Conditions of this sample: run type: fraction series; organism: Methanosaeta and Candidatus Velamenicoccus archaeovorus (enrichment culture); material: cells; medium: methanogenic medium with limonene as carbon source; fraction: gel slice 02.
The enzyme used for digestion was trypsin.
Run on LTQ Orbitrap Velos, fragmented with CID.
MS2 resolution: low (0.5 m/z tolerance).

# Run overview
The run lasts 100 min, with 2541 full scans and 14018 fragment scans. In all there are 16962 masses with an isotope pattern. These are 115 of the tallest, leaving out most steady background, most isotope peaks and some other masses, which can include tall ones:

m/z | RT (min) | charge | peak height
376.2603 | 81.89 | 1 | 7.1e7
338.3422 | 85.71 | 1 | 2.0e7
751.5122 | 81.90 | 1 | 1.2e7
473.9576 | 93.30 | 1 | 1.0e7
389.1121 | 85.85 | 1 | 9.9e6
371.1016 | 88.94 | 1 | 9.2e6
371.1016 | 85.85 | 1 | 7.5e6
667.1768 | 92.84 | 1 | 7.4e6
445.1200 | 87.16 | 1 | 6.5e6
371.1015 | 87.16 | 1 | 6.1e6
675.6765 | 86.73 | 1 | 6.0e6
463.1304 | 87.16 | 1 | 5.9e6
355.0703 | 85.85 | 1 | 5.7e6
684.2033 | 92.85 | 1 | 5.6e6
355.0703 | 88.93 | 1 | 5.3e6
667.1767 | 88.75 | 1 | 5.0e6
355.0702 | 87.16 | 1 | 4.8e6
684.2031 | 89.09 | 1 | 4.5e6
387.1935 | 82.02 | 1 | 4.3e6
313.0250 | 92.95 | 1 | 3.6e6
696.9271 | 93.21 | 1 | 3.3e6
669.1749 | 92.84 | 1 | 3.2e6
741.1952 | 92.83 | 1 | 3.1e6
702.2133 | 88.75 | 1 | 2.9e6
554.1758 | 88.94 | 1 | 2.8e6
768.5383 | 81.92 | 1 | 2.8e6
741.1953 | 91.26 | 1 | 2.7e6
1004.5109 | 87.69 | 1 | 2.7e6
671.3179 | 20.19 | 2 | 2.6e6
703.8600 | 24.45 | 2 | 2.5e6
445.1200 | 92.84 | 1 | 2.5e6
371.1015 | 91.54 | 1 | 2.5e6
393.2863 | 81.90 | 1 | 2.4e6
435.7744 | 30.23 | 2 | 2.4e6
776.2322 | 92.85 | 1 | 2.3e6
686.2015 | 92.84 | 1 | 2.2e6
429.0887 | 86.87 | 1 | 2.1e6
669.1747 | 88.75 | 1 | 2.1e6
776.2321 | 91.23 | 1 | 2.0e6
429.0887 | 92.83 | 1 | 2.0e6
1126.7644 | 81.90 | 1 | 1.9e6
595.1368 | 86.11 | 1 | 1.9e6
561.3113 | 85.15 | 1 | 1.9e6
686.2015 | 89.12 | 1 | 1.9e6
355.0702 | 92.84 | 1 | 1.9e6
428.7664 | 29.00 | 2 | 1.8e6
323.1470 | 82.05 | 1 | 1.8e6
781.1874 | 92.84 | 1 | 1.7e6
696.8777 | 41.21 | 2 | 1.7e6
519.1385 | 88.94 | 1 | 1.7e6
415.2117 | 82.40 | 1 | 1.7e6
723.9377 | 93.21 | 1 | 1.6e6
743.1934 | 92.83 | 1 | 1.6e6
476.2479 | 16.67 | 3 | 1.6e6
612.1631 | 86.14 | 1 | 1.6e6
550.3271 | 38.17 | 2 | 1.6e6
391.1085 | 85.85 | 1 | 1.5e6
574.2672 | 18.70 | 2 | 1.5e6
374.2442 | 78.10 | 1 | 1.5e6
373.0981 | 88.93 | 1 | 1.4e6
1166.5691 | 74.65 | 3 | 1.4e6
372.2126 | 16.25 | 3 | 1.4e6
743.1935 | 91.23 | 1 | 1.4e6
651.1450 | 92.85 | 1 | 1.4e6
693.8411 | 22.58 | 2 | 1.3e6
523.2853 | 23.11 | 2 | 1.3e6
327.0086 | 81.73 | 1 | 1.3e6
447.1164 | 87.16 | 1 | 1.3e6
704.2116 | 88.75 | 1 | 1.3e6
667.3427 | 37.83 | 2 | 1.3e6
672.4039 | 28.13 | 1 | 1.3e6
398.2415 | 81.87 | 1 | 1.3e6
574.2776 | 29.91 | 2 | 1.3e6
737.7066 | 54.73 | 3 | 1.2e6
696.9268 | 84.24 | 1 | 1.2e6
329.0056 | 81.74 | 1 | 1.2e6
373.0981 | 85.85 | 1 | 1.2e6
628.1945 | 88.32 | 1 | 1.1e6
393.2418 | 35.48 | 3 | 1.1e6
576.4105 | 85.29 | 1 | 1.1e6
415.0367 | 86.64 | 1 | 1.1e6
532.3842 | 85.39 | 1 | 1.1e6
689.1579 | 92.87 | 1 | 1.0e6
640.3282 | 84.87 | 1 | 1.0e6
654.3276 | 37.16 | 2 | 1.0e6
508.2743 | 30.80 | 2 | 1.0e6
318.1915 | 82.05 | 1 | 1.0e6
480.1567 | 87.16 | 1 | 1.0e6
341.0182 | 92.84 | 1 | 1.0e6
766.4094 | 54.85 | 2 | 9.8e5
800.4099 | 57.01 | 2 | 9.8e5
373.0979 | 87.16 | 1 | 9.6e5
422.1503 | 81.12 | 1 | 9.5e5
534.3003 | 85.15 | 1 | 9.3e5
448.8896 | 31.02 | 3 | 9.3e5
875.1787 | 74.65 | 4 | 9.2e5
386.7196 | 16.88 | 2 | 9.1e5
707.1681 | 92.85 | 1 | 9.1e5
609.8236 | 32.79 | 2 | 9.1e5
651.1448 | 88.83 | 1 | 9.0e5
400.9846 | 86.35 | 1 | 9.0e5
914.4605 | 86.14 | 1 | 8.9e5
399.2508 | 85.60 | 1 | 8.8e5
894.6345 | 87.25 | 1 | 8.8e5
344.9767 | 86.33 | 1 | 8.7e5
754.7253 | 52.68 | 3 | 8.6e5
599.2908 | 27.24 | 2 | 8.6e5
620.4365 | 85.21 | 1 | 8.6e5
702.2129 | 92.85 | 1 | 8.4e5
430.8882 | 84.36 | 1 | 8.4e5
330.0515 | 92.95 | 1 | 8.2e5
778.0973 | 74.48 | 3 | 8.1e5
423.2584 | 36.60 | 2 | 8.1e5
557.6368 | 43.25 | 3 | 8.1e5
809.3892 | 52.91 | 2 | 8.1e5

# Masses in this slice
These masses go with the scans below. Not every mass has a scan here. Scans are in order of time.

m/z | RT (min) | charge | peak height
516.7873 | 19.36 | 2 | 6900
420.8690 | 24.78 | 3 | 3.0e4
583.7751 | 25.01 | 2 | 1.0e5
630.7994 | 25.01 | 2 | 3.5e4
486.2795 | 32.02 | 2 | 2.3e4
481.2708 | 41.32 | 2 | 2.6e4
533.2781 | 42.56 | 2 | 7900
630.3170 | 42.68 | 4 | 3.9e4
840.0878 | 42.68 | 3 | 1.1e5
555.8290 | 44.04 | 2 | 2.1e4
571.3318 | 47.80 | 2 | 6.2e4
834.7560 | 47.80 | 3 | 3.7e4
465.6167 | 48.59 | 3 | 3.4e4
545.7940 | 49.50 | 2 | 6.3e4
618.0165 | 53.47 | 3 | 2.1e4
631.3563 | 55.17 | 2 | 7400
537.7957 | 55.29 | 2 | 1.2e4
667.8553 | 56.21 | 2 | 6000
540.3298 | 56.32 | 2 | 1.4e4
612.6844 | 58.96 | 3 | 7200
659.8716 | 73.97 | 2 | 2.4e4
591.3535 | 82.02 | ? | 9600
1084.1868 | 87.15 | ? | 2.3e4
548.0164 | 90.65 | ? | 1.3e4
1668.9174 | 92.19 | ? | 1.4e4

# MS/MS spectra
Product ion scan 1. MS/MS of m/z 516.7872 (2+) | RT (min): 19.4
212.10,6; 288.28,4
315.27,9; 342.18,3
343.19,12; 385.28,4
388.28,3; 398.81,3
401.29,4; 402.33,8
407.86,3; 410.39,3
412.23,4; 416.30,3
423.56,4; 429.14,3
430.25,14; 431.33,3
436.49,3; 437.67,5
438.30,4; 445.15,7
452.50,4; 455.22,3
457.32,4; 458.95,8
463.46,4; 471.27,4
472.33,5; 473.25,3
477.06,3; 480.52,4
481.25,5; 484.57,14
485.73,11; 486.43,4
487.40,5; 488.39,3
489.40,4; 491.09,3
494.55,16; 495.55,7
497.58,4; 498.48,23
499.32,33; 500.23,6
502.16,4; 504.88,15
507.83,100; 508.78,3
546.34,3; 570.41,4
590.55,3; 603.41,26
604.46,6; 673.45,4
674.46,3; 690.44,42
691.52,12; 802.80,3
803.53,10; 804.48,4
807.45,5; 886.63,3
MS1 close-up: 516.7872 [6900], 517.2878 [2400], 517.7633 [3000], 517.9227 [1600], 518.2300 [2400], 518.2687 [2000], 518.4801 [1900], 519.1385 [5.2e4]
Ion assignments: 388.28 y3+; 546.34 y5+; 603.41 y6+; 690.44 y7+; 803.53 y8+; 343.19 b4+; 430.25 b5+; 487.40 b6+; 886.63 b10+; 212.10 b3-H2O+; 412.23 b5-H2O+; 570.41 b7-H2O+; 315.27 a4+; 507.83 prec-H2O++; 431.33 b5+ isotope; 604.46 y6+ isotope; 691.52 y7+ isotope; 804.48 y8+ isotope
Possible identities:
#1 GTAISGTGQLK (confidence 99%)

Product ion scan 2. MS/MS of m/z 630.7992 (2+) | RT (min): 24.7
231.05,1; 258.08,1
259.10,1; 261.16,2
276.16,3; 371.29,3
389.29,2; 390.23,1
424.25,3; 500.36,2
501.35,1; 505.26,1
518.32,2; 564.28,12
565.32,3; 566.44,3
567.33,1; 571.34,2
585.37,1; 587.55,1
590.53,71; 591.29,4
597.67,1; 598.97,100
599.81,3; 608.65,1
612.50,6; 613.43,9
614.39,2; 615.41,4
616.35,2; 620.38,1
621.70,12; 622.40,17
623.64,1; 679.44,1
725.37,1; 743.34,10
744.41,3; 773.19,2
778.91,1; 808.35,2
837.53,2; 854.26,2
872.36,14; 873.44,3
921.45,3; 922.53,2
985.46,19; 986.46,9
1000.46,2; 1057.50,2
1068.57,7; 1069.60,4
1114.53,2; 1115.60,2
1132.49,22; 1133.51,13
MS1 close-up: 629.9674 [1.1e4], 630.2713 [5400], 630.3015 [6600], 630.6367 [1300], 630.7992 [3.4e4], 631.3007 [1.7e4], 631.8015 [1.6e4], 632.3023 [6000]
Ion assignments: 261.16 y3+; 424.25 y4+; 743.34 y7+; 872.36 y8+; 985.46 y9+; 1132.49 y10+; 276.16 b2+; 389.29 b3+; 1000.46 b8+; 1057.50 b9+; 854.26 y8-H2O+; 371.29 b3-H2O+; 500.36 b4-H2O+; 615.41 b5-H2O+; 621.70 prec-H2O++; 744.41 y7+ isotope; 873.44 y8+ isotope; 986.46 y9+ isotope; 1133.51 y10+ isotope
Possible identities:
#1 KFIEDGM[Oxidation]YGGK (confidence 99%)

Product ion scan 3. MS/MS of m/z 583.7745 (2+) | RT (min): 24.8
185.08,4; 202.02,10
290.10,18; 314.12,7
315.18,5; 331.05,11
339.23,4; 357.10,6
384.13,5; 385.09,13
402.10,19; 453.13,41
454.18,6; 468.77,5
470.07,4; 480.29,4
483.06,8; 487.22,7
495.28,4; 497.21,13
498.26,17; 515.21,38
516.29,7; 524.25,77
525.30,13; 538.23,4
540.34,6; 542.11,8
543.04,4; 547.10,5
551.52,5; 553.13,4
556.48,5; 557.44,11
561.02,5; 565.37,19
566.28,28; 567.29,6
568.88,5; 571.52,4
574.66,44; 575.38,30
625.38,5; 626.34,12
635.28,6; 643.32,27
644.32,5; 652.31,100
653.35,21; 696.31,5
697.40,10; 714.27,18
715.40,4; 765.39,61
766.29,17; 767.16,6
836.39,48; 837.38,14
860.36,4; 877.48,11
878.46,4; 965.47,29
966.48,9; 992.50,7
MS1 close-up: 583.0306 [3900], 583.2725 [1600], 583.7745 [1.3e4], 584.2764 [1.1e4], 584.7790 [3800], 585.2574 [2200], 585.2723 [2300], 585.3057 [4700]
Ion assignments: 290.10 y2+; 453.13 y3+; 524.25 y4+; 652.31 y5+; 765.39 y6+; 836.39 y7+; 965.47 y8+; 540.34 y9++; 202.02 b2+; 331.05 b3+; 402.10 b4+; 515.21 b5+; 643.32 b6+; 714.27 b7+; 877.48 b8+; 992.50 b9+; 635.28 y5-NH3+; 185.08 b2-NH3+; 314.12 b3-NH3+; 384.13 b4-H2O+; 385.09 b4-NH3+; 497.21 b5-H2O+; 498.26 b5-NH3+; 625.38 b6-H2O+; 626.34 b6-NH3+; 696.31 b7-H2O+; 860.36 b8-NH3+; 487.22 a5+; 574.66 prec-H2O++; 454.18 y3+ isotope; 516.29 b5+ isotope; 525.30 y4+ isotope; 644.32 b6+ isotope; 653.35 y5+ isotope; 715.40 b7+ isotope; 766.29 y6+ isotope; 837.38 y7+ isotope; 878.46 b8+ isotope; 966.48 y8+ isotope
Possible identities:
#1 SNEALQAYDR (confidence 99%)

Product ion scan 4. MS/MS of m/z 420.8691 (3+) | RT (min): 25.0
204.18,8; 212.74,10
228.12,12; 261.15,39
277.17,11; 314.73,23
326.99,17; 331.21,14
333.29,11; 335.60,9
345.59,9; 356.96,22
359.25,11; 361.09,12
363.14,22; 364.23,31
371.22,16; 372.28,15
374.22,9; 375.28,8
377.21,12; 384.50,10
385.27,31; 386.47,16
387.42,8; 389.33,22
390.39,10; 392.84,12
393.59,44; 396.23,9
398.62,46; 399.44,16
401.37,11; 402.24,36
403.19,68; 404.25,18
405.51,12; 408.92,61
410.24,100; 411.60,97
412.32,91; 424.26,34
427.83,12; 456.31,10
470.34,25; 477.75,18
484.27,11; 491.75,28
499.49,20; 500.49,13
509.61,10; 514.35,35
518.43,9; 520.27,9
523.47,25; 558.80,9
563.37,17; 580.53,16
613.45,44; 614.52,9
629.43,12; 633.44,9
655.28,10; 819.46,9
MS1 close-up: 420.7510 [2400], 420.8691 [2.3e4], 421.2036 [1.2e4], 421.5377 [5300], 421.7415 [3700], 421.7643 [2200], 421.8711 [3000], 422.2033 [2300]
Same neutral mass as scan 2, in a different charge state and at about the same time. Shared peaks include that scan's b3+, y3+ and y4+.
Ion assignments: 204.18 y2+; 261.15 y3+; 424.26 y4+; 314.73 y6++; 389.33 b3+; 518.43 b4+; 633.44 b5+
Possible identities:
#1 KFIEDGM[Oxidation]YGGK (confidence 99%)

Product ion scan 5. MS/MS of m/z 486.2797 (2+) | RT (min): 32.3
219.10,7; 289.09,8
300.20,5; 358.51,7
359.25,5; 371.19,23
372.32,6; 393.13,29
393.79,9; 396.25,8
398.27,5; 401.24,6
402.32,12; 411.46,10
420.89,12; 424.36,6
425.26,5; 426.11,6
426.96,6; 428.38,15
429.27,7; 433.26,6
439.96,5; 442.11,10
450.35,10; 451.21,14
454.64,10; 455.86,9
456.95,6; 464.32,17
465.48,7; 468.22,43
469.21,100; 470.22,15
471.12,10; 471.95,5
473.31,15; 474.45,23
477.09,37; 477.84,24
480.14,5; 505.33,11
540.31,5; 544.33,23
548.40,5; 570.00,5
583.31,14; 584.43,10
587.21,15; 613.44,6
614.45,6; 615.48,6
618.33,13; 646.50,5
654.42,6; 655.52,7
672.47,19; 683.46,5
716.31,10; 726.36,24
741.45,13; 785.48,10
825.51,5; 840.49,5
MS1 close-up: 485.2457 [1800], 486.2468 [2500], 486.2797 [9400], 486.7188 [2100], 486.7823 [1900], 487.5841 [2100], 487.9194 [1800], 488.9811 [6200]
Ion assignments: 289.09 y3+; 402.32 y4+; 473.31 y5+; 544.33 y6+; 672.47 y7+; 785.48 y8+; 300.20 b3+; 428.38 b4+; 683.46 b7+; 825.51 b9+; 654.42 y7-H2O+; 477.09 prec-H2O++
Possible identities:
#1 ADIQAALAAK (confidence 99%)

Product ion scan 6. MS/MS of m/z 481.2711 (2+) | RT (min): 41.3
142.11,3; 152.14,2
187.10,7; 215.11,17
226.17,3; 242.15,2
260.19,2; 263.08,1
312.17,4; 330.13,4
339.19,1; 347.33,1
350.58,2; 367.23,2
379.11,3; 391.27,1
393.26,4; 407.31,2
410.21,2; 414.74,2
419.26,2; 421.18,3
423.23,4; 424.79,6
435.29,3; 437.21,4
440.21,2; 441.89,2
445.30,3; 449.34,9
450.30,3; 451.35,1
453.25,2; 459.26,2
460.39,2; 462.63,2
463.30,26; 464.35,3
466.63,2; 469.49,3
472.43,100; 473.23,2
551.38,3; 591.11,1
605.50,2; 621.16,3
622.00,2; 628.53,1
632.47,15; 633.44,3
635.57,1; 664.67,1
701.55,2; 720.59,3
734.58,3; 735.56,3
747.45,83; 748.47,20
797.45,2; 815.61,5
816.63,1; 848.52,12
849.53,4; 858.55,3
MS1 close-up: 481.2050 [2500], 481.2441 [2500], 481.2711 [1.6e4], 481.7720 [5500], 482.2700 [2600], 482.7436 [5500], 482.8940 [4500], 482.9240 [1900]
Ion assignments: 632.47 y5+; 747.45 y6+; 848.52 y7+; 424.79 y7++; 215.11 b2+; 330.13 b3+; 815.61 b7+; 312.17 b3-H2O+; 459.26 b4-H2O+; 187.10 a2+; 449.34 a4+; 472.43 prec-H2O++; 633.44 y5+ isotope; 748.47 y6+ isotope; 816.63 b7+ isotope; 849.53 y7+ isotope
Possible identities:
#1 LTDFPQLK (confidence 95%)

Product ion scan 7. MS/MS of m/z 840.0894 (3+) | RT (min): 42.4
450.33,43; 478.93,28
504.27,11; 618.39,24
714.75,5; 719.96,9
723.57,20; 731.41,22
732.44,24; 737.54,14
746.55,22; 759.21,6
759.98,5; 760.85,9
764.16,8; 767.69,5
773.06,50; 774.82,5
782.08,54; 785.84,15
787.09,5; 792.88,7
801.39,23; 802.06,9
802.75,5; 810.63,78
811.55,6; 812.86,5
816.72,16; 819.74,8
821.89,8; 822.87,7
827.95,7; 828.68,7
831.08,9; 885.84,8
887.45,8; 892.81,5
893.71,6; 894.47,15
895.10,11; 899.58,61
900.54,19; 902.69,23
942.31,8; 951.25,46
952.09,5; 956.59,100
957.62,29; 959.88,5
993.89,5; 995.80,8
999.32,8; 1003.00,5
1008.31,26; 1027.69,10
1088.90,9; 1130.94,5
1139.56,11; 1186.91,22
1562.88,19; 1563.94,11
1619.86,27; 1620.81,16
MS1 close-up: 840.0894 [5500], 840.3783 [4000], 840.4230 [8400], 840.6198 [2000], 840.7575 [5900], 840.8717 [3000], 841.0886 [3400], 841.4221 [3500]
Ion assignments: 504.27 y4+; 618.39 y5+; 731.41 y6+; 899.58 y8+; 450.33 y8++; 956.59 y9+; 478.93 y9++; 1027.69 y10+; 902.69 y17++; 1088.90 y21++; 792.88 y23+++; 887.45 b10+; 746.55 b15++; 1562.88 b16+; 782.08 b16++; 1619.86 b17+; 810.63 b17++; 894.47 b19++; 951.25 b20++; 1008.31 b21++; 1186.91 b24++; 893.71 y17-H2O++; 737.54 b15-H2O++; 773.06 b16-H2O++; 801.39 b17-H2O++; 816.72 y15++ or y24+++; 900.54 y8+ isotope; 957.62 y9+ isotope; 1563.94 b16+ isotope; 1620.81 b17+ isotope
Possible identities:
#1 AAVTGDTVGDPYKDTAGPAINPM[Oxidation]IK (confidence 99%)

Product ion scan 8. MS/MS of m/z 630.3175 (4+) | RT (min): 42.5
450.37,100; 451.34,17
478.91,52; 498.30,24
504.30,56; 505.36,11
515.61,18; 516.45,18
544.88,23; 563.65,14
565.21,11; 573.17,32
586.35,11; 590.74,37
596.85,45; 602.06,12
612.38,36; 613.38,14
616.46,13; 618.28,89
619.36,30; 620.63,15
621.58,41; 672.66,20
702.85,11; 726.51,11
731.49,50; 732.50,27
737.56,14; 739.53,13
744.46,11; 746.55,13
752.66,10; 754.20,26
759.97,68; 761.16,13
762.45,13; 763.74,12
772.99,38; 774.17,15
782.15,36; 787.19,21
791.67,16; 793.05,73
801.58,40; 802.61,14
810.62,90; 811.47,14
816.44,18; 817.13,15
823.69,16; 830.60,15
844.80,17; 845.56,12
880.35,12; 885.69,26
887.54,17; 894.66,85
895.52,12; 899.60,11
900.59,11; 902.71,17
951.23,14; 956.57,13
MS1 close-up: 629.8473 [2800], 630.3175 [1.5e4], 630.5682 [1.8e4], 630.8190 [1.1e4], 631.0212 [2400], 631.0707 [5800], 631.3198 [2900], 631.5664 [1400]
The same neutral mass as scan 7, in a different charge state and at about the same time. Shared peaks include scan 7's y5+, y6+, y8+, y8++, y9+, y9++, y17++ and y23+++.
Ion assignments: 504.30 y4+; 618.28 y5+; 731.49 y6+; 899.60 y8+; 450.37 y8++; 956.57 y9+; 478.91 y9++; 902.71 y17++; 759.97 y22+++; 793.05 y23+++; 887.54 b10+; 746.55 b15++; 782.15 b16++; 810.62 b17++; 894.66 b19++; 951.23 b20++; 816.44 y15++ or y24+++; 505.36 y4+ isotope; 619.36 y5+ isotope; 732.50 y6+ isotope
Possible identities:
#1 AAVTGDTVGDPYKDTAGPAINPM[Oxidation]IK (confidence 99%)

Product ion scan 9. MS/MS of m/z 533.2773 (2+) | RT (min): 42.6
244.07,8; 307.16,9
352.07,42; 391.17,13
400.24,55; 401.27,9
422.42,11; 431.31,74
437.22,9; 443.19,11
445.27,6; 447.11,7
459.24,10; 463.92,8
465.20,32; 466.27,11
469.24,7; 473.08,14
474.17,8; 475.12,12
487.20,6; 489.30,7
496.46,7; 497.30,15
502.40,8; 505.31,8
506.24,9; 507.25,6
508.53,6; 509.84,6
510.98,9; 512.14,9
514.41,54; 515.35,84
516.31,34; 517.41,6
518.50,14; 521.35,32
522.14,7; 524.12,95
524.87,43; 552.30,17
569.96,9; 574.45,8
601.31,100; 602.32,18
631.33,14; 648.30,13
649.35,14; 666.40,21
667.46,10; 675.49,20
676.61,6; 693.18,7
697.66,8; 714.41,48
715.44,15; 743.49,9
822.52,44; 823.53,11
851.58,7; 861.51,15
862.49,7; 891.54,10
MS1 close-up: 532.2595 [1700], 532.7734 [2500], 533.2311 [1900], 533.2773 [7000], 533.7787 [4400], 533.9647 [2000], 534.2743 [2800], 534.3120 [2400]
Ion assignments: 400.24 y3+; 514.41 y4+; 601.31 y5+; 714.41 y6+; 861.51 y7+; 431.31 y7++; 352.07 b3+; 465.20 b4+; 552.30 b5+; 666.40 b6+; 891.54 b8+; 497.30 y4-NH3+; 648.30 b6-H2O+; 649.35 b6-NH3+; 437.22 a4+; 524.12 prec-H2O++; 401.27 y3+ isotope; 466.27 b4+ isotope; 602.32 y5+ isotope; 667.46 b6+ isotope; 715.44 y6+ isotope; 862.49 y7+ isotope
Possible identities:
#1 GFFLSNPQR (confidence 99%)

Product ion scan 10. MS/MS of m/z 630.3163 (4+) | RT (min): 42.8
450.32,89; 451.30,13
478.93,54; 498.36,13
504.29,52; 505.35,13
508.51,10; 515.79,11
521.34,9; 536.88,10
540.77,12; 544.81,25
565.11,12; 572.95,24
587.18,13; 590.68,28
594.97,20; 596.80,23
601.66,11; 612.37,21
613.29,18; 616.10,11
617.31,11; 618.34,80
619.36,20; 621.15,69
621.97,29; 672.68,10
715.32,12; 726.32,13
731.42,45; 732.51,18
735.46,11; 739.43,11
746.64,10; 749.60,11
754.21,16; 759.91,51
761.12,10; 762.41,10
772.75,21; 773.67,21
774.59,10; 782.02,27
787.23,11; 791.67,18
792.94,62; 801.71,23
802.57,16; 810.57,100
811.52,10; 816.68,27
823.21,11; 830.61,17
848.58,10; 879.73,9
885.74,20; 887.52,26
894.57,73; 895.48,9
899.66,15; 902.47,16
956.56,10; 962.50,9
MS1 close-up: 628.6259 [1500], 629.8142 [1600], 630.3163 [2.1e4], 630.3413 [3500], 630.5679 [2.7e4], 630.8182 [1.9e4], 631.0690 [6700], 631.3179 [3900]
Same precursor as scan 8 and at about the same time. The peaks in common include scan 8's y5+, y6+, y8++, y9+, y9++, y17++, y22+++ and y23+++.
Ion assignments: 504.29 y4+; 618.34 y5+; 731.42 y6+; 450.32 y8++; 956.56 y9+; 478.93 y9++; 902.47 y17++; 759.91 y22+++; 792.94 y23+++; 715.32 b8+; 887.52 b10+; 746.64 b15++; 782.02 b16++; 810.57 b17++; 894.57 b19++; 816.68 y15++ or y24+++; 505.35 y4+ isotope; 619.36 y5+ isotope; 732.51 y6+ isotope
Possible identities:
#1 AAVTGDTVGDPYKDTAGPAINPM[Oxidation]IK (confidence 99%)

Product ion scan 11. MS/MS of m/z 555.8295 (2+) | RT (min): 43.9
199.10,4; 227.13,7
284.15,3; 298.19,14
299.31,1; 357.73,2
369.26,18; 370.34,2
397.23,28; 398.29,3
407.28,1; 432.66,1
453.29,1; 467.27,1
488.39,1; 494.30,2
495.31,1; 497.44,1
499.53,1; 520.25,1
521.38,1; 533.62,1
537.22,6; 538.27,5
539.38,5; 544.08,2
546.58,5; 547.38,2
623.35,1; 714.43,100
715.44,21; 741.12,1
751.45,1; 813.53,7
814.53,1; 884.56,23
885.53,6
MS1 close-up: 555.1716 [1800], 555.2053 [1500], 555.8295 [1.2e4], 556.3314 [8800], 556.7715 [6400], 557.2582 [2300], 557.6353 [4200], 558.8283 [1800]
Ion assignments: 714.43 y6+; 357.73 y6++; 813.53 y7+; 884.56 y8+; 227.13 b2+; 298.19 b3+; 397.23 b4+; 494.30 b5+; 623.35 b6+; 199.10 a2+; 369.26 a4+; 398.29 b4+ isotope; 715.44 y6+ isotope; 814.53 y7+ isotope; 885.53 y8+ isotope
Possible identities:
#1 LLAVPEAEIR (confidence 99%)

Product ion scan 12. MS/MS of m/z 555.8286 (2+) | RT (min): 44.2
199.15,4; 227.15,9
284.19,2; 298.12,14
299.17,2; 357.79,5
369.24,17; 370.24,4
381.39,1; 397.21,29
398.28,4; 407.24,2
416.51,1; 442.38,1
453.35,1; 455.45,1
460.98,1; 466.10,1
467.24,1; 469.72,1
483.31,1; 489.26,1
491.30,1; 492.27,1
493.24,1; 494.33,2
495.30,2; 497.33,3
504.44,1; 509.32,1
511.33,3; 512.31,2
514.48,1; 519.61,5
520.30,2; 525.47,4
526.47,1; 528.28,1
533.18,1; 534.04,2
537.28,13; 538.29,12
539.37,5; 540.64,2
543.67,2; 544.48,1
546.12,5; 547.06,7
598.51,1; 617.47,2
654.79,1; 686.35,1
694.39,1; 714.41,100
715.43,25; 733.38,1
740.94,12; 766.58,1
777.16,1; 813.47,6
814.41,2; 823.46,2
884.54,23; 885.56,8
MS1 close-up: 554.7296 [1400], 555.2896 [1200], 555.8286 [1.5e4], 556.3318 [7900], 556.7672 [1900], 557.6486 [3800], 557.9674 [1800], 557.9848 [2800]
The same precursor as scan 11 and at about the same time. Recurring here: that scan's b2+, b3+, b4+, y6+, y6++, y7+ and y8+.
Ion assignments: 714.41 y6+; 357.79 y6++; 813.47 y7+; 884.54 y8+; 227.15 b2+; 298.12 b3+; 397.21 b4+; 199.15 a2+; 369.24 a4+; 547.06 prec-H2O++; 398.28 b4+ isotope; 715.43 y6+ isotope; 814.41 y7+ isotope; 885.56 y8+ isotope
Possible identities:
#1 LLAVPEAEIR (confidence 98%)

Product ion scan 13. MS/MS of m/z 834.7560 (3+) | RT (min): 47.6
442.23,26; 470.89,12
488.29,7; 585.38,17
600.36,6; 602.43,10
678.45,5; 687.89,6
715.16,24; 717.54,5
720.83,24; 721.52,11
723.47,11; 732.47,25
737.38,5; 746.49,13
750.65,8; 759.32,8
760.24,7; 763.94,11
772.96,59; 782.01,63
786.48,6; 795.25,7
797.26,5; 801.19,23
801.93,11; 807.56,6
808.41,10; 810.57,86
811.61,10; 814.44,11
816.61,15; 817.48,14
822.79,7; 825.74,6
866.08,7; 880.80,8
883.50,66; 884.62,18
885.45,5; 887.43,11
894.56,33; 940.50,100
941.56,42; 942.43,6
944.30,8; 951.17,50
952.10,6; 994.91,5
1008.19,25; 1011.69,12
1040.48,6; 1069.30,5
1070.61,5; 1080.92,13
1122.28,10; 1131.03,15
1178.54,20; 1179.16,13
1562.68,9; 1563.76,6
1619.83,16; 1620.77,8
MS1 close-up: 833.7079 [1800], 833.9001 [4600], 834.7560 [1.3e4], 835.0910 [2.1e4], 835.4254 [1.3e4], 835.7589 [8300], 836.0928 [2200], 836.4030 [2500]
Relative to scan 10, the neutral mass is about 15.99 Da lighter. Recurring here: scan 10's b10+, b15++, b16++ and b17++. Moved by the same mass, divided by the ion's charge: scan 10's y4+ to 488.29, y5+ to 602.43, y8++ to 442.23, y9+ to 940.50, y9++ to 470.89.
Ion assignments: 488.29 y4+; 602.43 y5+; 786.48 y7+; 883.50 y8+; 442.23 y8++; 940.50 y9+; 470.89 y9++; 1011.69 y10+; 678.45 y13++; 808.41 y15++; 866.08 y16++; 944.30 y18++; 1080.92 y21++; 720.83 y21+++; 1131.03 y22++; 887.43 b10+; 746.49 b15++; 1562.68 b16+; 782.01 b16++; 1619.83 b17+; 810.57 b17++; 951.17 b20++; 1008.19 b21++; 1178.54 b24++; 585.38 y5-NH3+; 737.38 b15-H2O++; 772.96 b16-H2O++; 894.56 y17++ or b19++; 1122.28 b23++ or y22-H2O++; 884.62 y8+ isotope; 941.56 y9+ isotope; 1563.76 b16+ isotope; 1620.77 b17+ isotope
Possible identities:
#1 AAVTGDTVGDPYKDTAGPAINPMIK (confidence 99%)

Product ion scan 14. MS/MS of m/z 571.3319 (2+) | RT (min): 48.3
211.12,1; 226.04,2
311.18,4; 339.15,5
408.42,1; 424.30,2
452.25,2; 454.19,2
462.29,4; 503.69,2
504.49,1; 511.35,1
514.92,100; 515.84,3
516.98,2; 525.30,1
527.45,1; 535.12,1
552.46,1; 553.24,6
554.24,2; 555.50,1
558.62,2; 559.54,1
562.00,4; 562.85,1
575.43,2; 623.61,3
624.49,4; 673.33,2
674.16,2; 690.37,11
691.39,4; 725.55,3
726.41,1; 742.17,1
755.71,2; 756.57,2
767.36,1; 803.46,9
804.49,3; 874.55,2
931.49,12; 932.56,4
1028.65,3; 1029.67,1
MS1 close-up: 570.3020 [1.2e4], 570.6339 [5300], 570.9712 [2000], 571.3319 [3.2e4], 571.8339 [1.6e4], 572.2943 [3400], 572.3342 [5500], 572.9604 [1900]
Ion assignments: 462.29 y4+; 575.43 y5+; 690.37 y6+; 803.46 y7+; 874.55 y8+; 931.49 y9+; 1028.65 y10+; 514.92 y10++; 339.15 b4+; 452.25 b5+; 311.18 a4+; 691.39 y6+ isotope; 804.49 y7+ isotope; 932.56 y9+ isotope; 1029.67 y10+ isotope
Possible identities:
#1 IPGAIDISISR (confidence 99%)

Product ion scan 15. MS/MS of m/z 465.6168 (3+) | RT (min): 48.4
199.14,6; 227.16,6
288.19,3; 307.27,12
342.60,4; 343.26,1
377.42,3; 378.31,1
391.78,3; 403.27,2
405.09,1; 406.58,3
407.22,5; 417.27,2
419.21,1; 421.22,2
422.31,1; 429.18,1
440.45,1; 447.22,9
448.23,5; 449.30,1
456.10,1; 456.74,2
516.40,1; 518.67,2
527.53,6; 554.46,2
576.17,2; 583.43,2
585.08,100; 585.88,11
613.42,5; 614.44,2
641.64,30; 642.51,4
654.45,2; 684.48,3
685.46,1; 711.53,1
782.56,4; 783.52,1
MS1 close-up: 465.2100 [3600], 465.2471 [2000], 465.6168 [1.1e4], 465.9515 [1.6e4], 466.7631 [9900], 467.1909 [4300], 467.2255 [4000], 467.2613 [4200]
Ion assignments: 288.19 y2+; 613.42 y5+; 307.27 y5++; 684.48 y6+; 527.53 y9++; 585.08 y10++; 641.64 y11++; 227.16 b2+; 711.53 b6+; 782.56 b7+; 391.78 b7++; 199.14 a2+; 614.44 y5+ isotope; 685.46 y6+ isotope; 783.52 b7+ isotope
Possible identities:
#1 ILDQLKAPVEIR (confidence 99%)

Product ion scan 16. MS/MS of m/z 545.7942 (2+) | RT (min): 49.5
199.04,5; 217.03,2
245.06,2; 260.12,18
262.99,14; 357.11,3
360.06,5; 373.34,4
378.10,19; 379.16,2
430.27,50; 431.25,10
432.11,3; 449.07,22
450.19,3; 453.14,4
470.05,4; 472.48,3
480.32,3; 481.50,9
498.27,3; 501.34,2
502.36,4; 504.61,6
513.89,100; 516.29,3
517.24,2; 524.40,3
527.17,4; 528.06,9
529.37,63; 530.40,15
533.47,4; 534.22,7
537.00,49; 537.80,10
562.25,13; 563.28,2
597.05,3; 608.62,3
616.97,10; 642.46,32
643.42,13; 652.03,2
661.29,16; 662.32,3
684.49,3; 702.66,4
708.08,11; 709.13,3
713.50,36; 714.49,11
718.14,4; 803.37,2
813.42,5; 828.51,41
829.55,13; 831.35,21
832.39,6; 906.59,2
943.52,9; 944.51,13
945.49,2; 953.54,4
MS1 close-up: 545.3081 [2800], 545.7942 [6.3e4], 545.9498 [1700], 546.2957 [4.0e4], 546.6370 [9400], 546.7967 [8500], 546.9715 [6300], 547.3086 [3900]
Ion assignments: 260.12 y2+; 373.34 y3+; 430.27 y4+; 529.37 y5+; 642.46 y6+; 713.50 y7+; 828.51 y8+; 943.52 y9+; 262.99 b2+; 378.10 b3+; 449.07 b4+; 562.25 b5+; 661.29 b6+; 831.35 b8+; 944.51 b9+; 245.06 b2-H2O+; 360.06 b3-H2O+; 813.42 b8-H2O+; 534.22 a5+; 803.37 a8+; 537.00 prec-H2O++; 379.16 b3+ isotope; 431.25 y4+ isotope; 450.19 b4+ isotope; 530.40 y5+ isotope; 563.28 b5+ isotope; 643.42 y6+ isotope; 662.32 b6+ isotope; 714.49 y7+ isotope; 829.55 y8+ isotope; 832.39 b8+ isotope; 945.49 b9+ isotope
Possible identities:
#1 M[Oxidation]DDAIVGILK (confidence 99%)

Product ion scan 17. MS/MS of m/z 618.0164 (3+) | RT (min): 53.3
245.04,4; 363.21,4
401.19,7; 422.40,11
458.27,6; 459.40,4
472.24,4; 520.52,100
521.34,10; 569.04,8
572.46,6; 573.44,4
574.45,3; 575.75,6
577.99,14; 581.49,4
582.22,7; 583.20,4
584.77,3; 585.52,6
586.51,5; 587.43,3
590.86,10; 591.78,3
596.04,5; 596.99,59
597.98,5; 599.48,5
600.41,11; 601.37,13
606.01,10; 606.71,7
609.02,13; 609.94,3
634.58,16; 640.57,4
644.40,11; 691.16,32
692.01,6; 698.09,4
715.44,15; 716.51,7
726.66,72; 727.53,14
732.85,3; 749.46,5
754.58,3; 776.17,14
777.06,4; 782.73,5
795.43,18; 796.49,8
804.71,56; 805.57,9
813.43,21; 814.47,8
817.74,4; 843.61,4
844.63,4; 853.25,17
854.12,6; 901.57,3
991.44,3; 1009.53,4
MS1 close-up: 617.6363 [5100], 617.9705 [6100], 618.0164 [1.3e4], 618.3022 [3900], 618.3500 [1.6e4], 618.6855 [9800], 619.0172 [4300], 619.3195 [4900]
Ion assignments: 458.27 y4+; 644.40 y6+; 715.44 y7+; 843.61 y8+; 422.40 y8++; 520.52 y10++; 577.99 y11++; 634.58 y12++; 691.16 y13++; 726.66 y14++; 776.17 y15++; 804.71 y16++; 853.25 y17++; 245.04 b2+; 401.19 b4+; 472.24 b5+; 585.52 b6+; 813.43 b8+; 1009.53 b10+; 698.09 b14++; 795.43 b8-H2O+ or y16-H2O++; 716.51 y7+ isotope; 814.47 b8+ isotope
Possible identities:
#1 M[Oxidation]PGVAILDPVKAGEVAIR (confidence 99%)

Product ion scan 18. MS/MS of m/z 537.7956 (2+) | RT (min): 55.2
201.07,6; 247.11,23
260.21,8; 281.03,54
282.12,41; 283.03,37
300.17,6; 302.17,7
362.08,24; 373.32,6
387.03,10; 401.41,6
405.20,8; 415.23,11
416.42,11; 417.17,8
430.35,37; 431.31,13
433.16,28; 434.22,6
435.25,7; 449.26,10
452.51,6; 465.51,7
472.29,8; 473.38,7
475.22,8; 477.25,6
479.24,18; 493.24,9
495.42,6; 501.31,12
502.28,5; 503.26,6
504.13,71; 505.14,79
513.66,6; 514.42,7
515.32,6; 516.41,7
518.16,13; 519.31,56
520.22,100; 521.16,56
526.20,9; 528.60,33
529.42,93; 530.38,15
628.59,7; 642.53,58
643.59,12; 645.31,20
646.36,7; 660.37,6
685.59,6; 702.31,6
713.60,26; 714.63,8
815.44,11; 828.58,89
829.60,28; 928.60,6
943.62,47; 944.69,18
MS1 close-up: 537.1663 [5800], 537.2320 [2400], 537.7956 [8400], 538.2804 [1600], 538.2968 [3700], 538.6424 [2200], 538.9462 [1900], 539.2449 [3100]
Against scan 16, this peptide measures about 16.00 Da lighter. The peaks in common include scan 16's y2+, y3+, y4+, y5+, y6+, y7+, y8+ and y9+. Shifted by that mass: that scan's b2+ to 247.11, b3+ to 362.08, b4+ to 433.16, b6+ to 645.31, b8+ to 815.44.
Ion assignments: 260.21 y2+; 373.32 y3+; 430.35 y4+; 529.42 y5+; 642.53 y6+; 713.60 y7+; 828.58 y8+; 943.62 y9+; 472.29 y9++; 247.11 b2+; 362.08 b3+; 433.16 b4+; 645.31 b6+; 702.31 b7+; 815.44 b8+; 928.60 b9+; 415.23 b4-H2O+; 405.20 a4+; 528.60 prec-H2O++; 431.31 y4+ isotope; 434.22 b4+ isotope; 530.38 y5+ isotope; 643.59 y6+ isotope; 646.36 b6+ isotope; 714.63 y7+ isotope; 829.60 y8+ isotope; 944.69 y9+ isotope
Possible identities:
#1 MDDAIVGILK (confidence 99%)

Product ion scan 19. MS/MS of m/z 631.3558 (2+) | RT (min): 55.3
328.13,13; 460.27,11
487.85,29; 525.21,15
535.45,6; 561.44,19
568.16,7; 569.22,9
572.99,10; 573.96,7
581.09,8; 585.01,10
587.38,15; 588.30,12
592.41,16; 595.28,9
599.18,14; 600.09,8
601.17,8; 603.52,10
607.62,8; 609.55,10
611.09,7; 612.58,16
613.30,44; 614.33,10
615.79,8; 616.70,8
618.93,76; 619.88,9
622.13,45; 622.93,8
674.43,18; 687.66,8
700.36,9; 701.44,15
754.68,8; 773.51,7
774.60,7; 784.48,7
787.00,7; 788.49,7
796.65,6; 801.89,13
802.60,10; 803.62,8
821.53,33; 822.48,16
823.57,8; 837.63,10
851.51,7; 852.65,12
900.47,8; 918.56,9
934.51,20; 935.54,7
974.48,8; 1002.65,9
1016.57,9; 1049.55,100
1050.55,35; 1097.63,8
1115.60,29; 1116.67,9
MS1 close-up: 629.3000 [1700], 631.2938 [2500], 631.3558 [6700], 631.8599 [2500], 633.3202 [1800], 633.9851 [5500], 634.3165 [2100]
Ion assignments: 460.27 y4+; 561.44 y5+; 674.43 y6+; 821.53 y7+; 934.51 y8+; 1049.55 y9+; 328.13 b3+; 701.44 b6+; 1002.65 b9+; 1115.60 b10+; 784.48 b7-H2O+; 1097.63 b10-H2O+; 974.48 a9+; 622.13 prec-H2O++; 822.48 y7+ isotope; 935.54 y8+ isotope; 1050.55 y9+ isotope; 1116.67 b10+ isotope
Possible identities:
#1 IVDLM[Oxidation]LTEALK (confidence 99%)

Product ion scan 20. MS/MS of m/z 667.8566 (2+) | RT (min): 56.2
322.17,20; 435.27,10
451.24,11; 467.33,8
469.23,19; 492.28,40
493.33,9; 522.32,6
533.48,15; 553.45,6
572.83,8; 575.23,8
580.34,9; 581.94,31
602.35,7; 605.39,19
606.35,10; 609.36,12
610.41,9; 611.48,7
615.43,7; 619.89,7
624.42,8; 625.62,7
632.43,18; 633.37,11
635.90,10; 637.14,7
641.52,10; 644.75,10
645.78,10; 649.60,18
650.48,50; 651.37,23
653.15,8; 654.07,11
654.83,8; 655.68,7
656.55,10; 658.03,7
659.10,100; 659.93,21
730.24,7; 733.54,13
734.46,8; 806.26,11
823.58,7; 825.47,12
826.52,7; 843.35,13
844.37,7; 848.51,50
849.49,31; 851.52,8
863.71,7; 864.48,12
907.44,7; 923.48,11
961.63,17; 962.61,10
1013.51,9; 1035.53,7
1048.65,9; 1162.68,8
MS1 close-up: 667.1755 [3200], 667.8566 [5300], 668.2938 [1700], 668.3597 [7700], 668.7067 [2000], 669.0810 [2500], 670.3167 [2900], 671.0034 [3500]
Ion assignments: 322.17 y2+; 435.27 y3+; 492.28 y4+; 605.39 y5+; 733.54 y6+; 848.51 y7+; 961.63 y8+; 1048.65 y9+; 553.45 y10++; 1162.68 y11+; 581.94 y11++; 632.43 y12++; 602.35 b7+; 730.24 b8+; 843.35 b9+; 1013.51 b11+; 469.23 b6-H2O+; 825.47 b9-H2O+; 659.10 prec-H2O++; 493.33 y4+ isotope; 606.35 y5+ isotope; 734.46 y6+ isotope; 844.37 b9+ isotope; 849.49 y7+ isotope; 962.61 y8+ isotope
Possible identities:
#1 ATGGSIDQLGLFR (confidence 99%)

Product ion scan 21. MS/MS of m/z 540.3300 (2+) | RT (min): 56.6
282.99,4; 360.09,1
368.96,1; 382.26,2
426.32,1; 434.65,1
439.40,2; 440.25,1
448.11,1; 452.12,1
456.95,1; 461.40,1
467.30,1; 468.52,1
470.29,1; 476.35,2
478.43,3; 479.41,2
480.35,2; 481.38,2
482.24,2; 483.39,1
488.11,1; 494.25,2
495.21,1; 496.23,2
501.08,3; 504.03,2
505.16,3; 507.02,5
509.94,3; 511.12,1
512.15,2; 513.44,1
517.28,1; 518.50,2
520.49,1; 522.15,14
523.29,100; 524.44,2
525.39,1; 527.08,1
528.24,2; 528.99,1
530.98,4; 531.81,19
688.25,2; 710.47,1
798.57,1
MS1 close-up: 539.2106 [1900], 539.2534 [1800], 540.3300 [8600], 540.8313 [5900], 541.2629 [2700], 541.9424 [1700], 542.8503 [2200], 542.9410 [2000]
Ion assignments: no assignments
Possible identities: none found

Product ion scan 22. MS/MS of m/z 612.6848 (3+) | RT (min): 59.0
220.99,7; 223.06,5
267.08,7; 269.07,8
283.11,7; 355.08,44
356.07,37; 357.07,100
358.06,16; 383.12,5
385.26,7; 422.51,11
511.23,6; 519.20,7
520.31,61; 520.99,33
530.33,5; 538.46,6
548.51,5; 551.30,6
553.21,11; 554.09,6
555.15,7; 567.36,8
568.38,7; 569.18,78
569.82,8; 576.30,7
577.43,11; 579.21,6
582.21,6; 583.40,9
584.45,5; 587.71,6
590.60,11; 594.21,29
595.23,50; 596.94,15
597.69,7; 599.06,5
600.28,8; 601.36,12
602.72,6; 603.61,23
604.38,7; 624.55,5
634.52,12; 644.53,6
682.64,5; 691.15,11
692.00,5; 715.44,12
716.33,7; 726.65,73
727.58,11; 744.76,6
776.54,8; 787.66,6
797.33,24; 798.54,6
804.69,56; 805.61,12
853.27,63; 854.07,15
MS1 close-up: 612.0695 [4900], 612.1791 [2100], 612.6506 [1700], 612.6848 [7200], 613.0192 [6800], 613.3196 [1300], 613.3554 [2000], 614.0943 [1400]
Relative to scan 17, the neutral mass is about 15.99 Da lighter. Shared peaks include scan 17's y7+, y8++, y10++, y12++, y13++, y14++, y16++ and y17++. Moved by the same mass: that scan's b4+ to 385.26, b8+ to 797.33.
Ion assignments: 715.44 y7+; 422.51 y8++; 520.31 y10++; 634.52 y12++; 691.15 y13++; 726.65 y14++; 804.69 y16++; 853.27 y17++; 385.26 b4+; 797.33 b8+; 596.94 b12++; 551.30 b6-H2O+; 569.18 b6+ or y17+++; 716.33 y7+ isotope
Possible identities:
#1 MPGVAILDPVKAGEVAIR (confidence 99%)

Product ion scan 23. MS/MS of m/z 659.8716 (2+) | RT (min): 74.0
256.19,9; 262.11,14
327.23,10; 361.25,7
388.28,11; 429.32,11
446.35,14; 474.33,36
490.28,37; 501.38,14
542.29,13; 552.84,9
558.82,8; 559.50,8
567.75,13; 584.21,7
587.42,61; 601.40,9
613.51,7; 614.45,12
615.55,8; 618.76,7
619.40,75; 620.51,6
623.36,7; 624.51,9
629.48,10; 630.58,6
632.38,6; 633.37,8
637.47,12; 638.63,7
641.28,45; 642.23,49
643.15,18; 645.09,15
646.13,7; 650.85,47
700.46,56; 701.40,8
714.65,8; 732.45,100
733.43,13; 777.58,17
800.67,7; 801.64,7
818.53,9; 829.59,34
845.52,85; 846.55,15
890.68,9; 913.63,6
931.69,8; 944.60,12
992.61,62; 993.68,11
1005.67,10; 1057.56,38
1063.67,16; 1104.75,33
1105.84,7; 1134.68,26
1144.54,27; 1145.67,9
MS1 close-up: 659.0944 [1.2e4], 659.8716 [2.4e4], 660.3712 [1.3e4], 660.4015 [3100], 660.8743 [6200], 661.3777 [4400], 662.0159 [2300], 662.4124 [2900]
Ion assignments: 262.11 y2+; 490.28 y4+; 619.40 y5+; 732.45 y6+; 845.52 y7+; 992.61 y8+; 1063.67 y9+; 1134.68 y10+; 624.51 y11++; 256.19 b3+; 327.23 b4+; 474.33 b5+; 587.42 b6+; 700.46 b7+; 829.59 b8+; 944.60 b9+; 1057.56 b10+; 1144.54 b11+; 601.40 y5-H2O+; 558.82 y10-H2O++; 446.35 a5+; 801.64 a8+; 650.85 prec-H2O++; 620.51 y5+ isotope; 701.40 b7+ isotope; 733.43 y6+ isotope; 846.55 y7+ isotope; 993.68 y8+ isotope; 1145.67 b11+ isotope
Possible identities:
#1 ALAAFILEDLSR (confidence 99%)

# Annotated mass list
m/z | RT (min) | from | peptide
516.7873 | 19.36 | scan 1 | GTAISGTGQLK
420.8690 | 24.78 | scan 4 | KFIEDGM[Oxidation]YGGK
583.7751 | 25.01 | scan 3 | SNEALQAYDR
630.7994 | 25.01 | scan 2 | KFIEDGM[Oxidation]YGGK
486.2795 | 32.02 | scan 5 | ADIQAALAAK
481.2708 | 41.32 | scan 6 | LTDFPQLK
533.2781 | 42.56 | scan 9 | GFFLSNPQR
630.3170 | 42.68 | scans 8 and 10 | AAVTGDTVGDPYKDTAGPAINPM[Oxidation]IK
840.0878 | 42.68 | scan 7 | AAVTGDTVGDPYKDTAGPAINPM[Oxidation]IK
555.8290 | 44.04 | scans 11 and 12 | LLAVPEAEIR
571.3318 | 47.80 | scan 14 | IPGAIDISISR
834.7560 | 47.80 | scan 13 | AAVTGDTVGDPYKDTAGPAINPMIK
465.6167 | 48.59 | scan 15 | ILDQLKAPVEIR
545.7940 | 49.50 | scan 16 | M[Oxidation]DDAIVGILK
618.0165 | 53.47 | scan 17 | M[Oxidation]PGVAILDPVKAGEVAIR
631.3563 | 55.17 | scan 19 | IVDLM[Oxidation]LTEALK
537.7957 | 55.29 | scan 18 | MDDAIVGILK
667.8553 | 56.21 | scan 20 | ATGGSIDQLGLFR
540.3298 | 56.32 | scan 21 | unassigned
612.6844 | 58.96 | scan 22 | MPGVAILDPVKAGEVAIR
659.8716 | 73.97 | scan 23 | ALAAFILEDLSR
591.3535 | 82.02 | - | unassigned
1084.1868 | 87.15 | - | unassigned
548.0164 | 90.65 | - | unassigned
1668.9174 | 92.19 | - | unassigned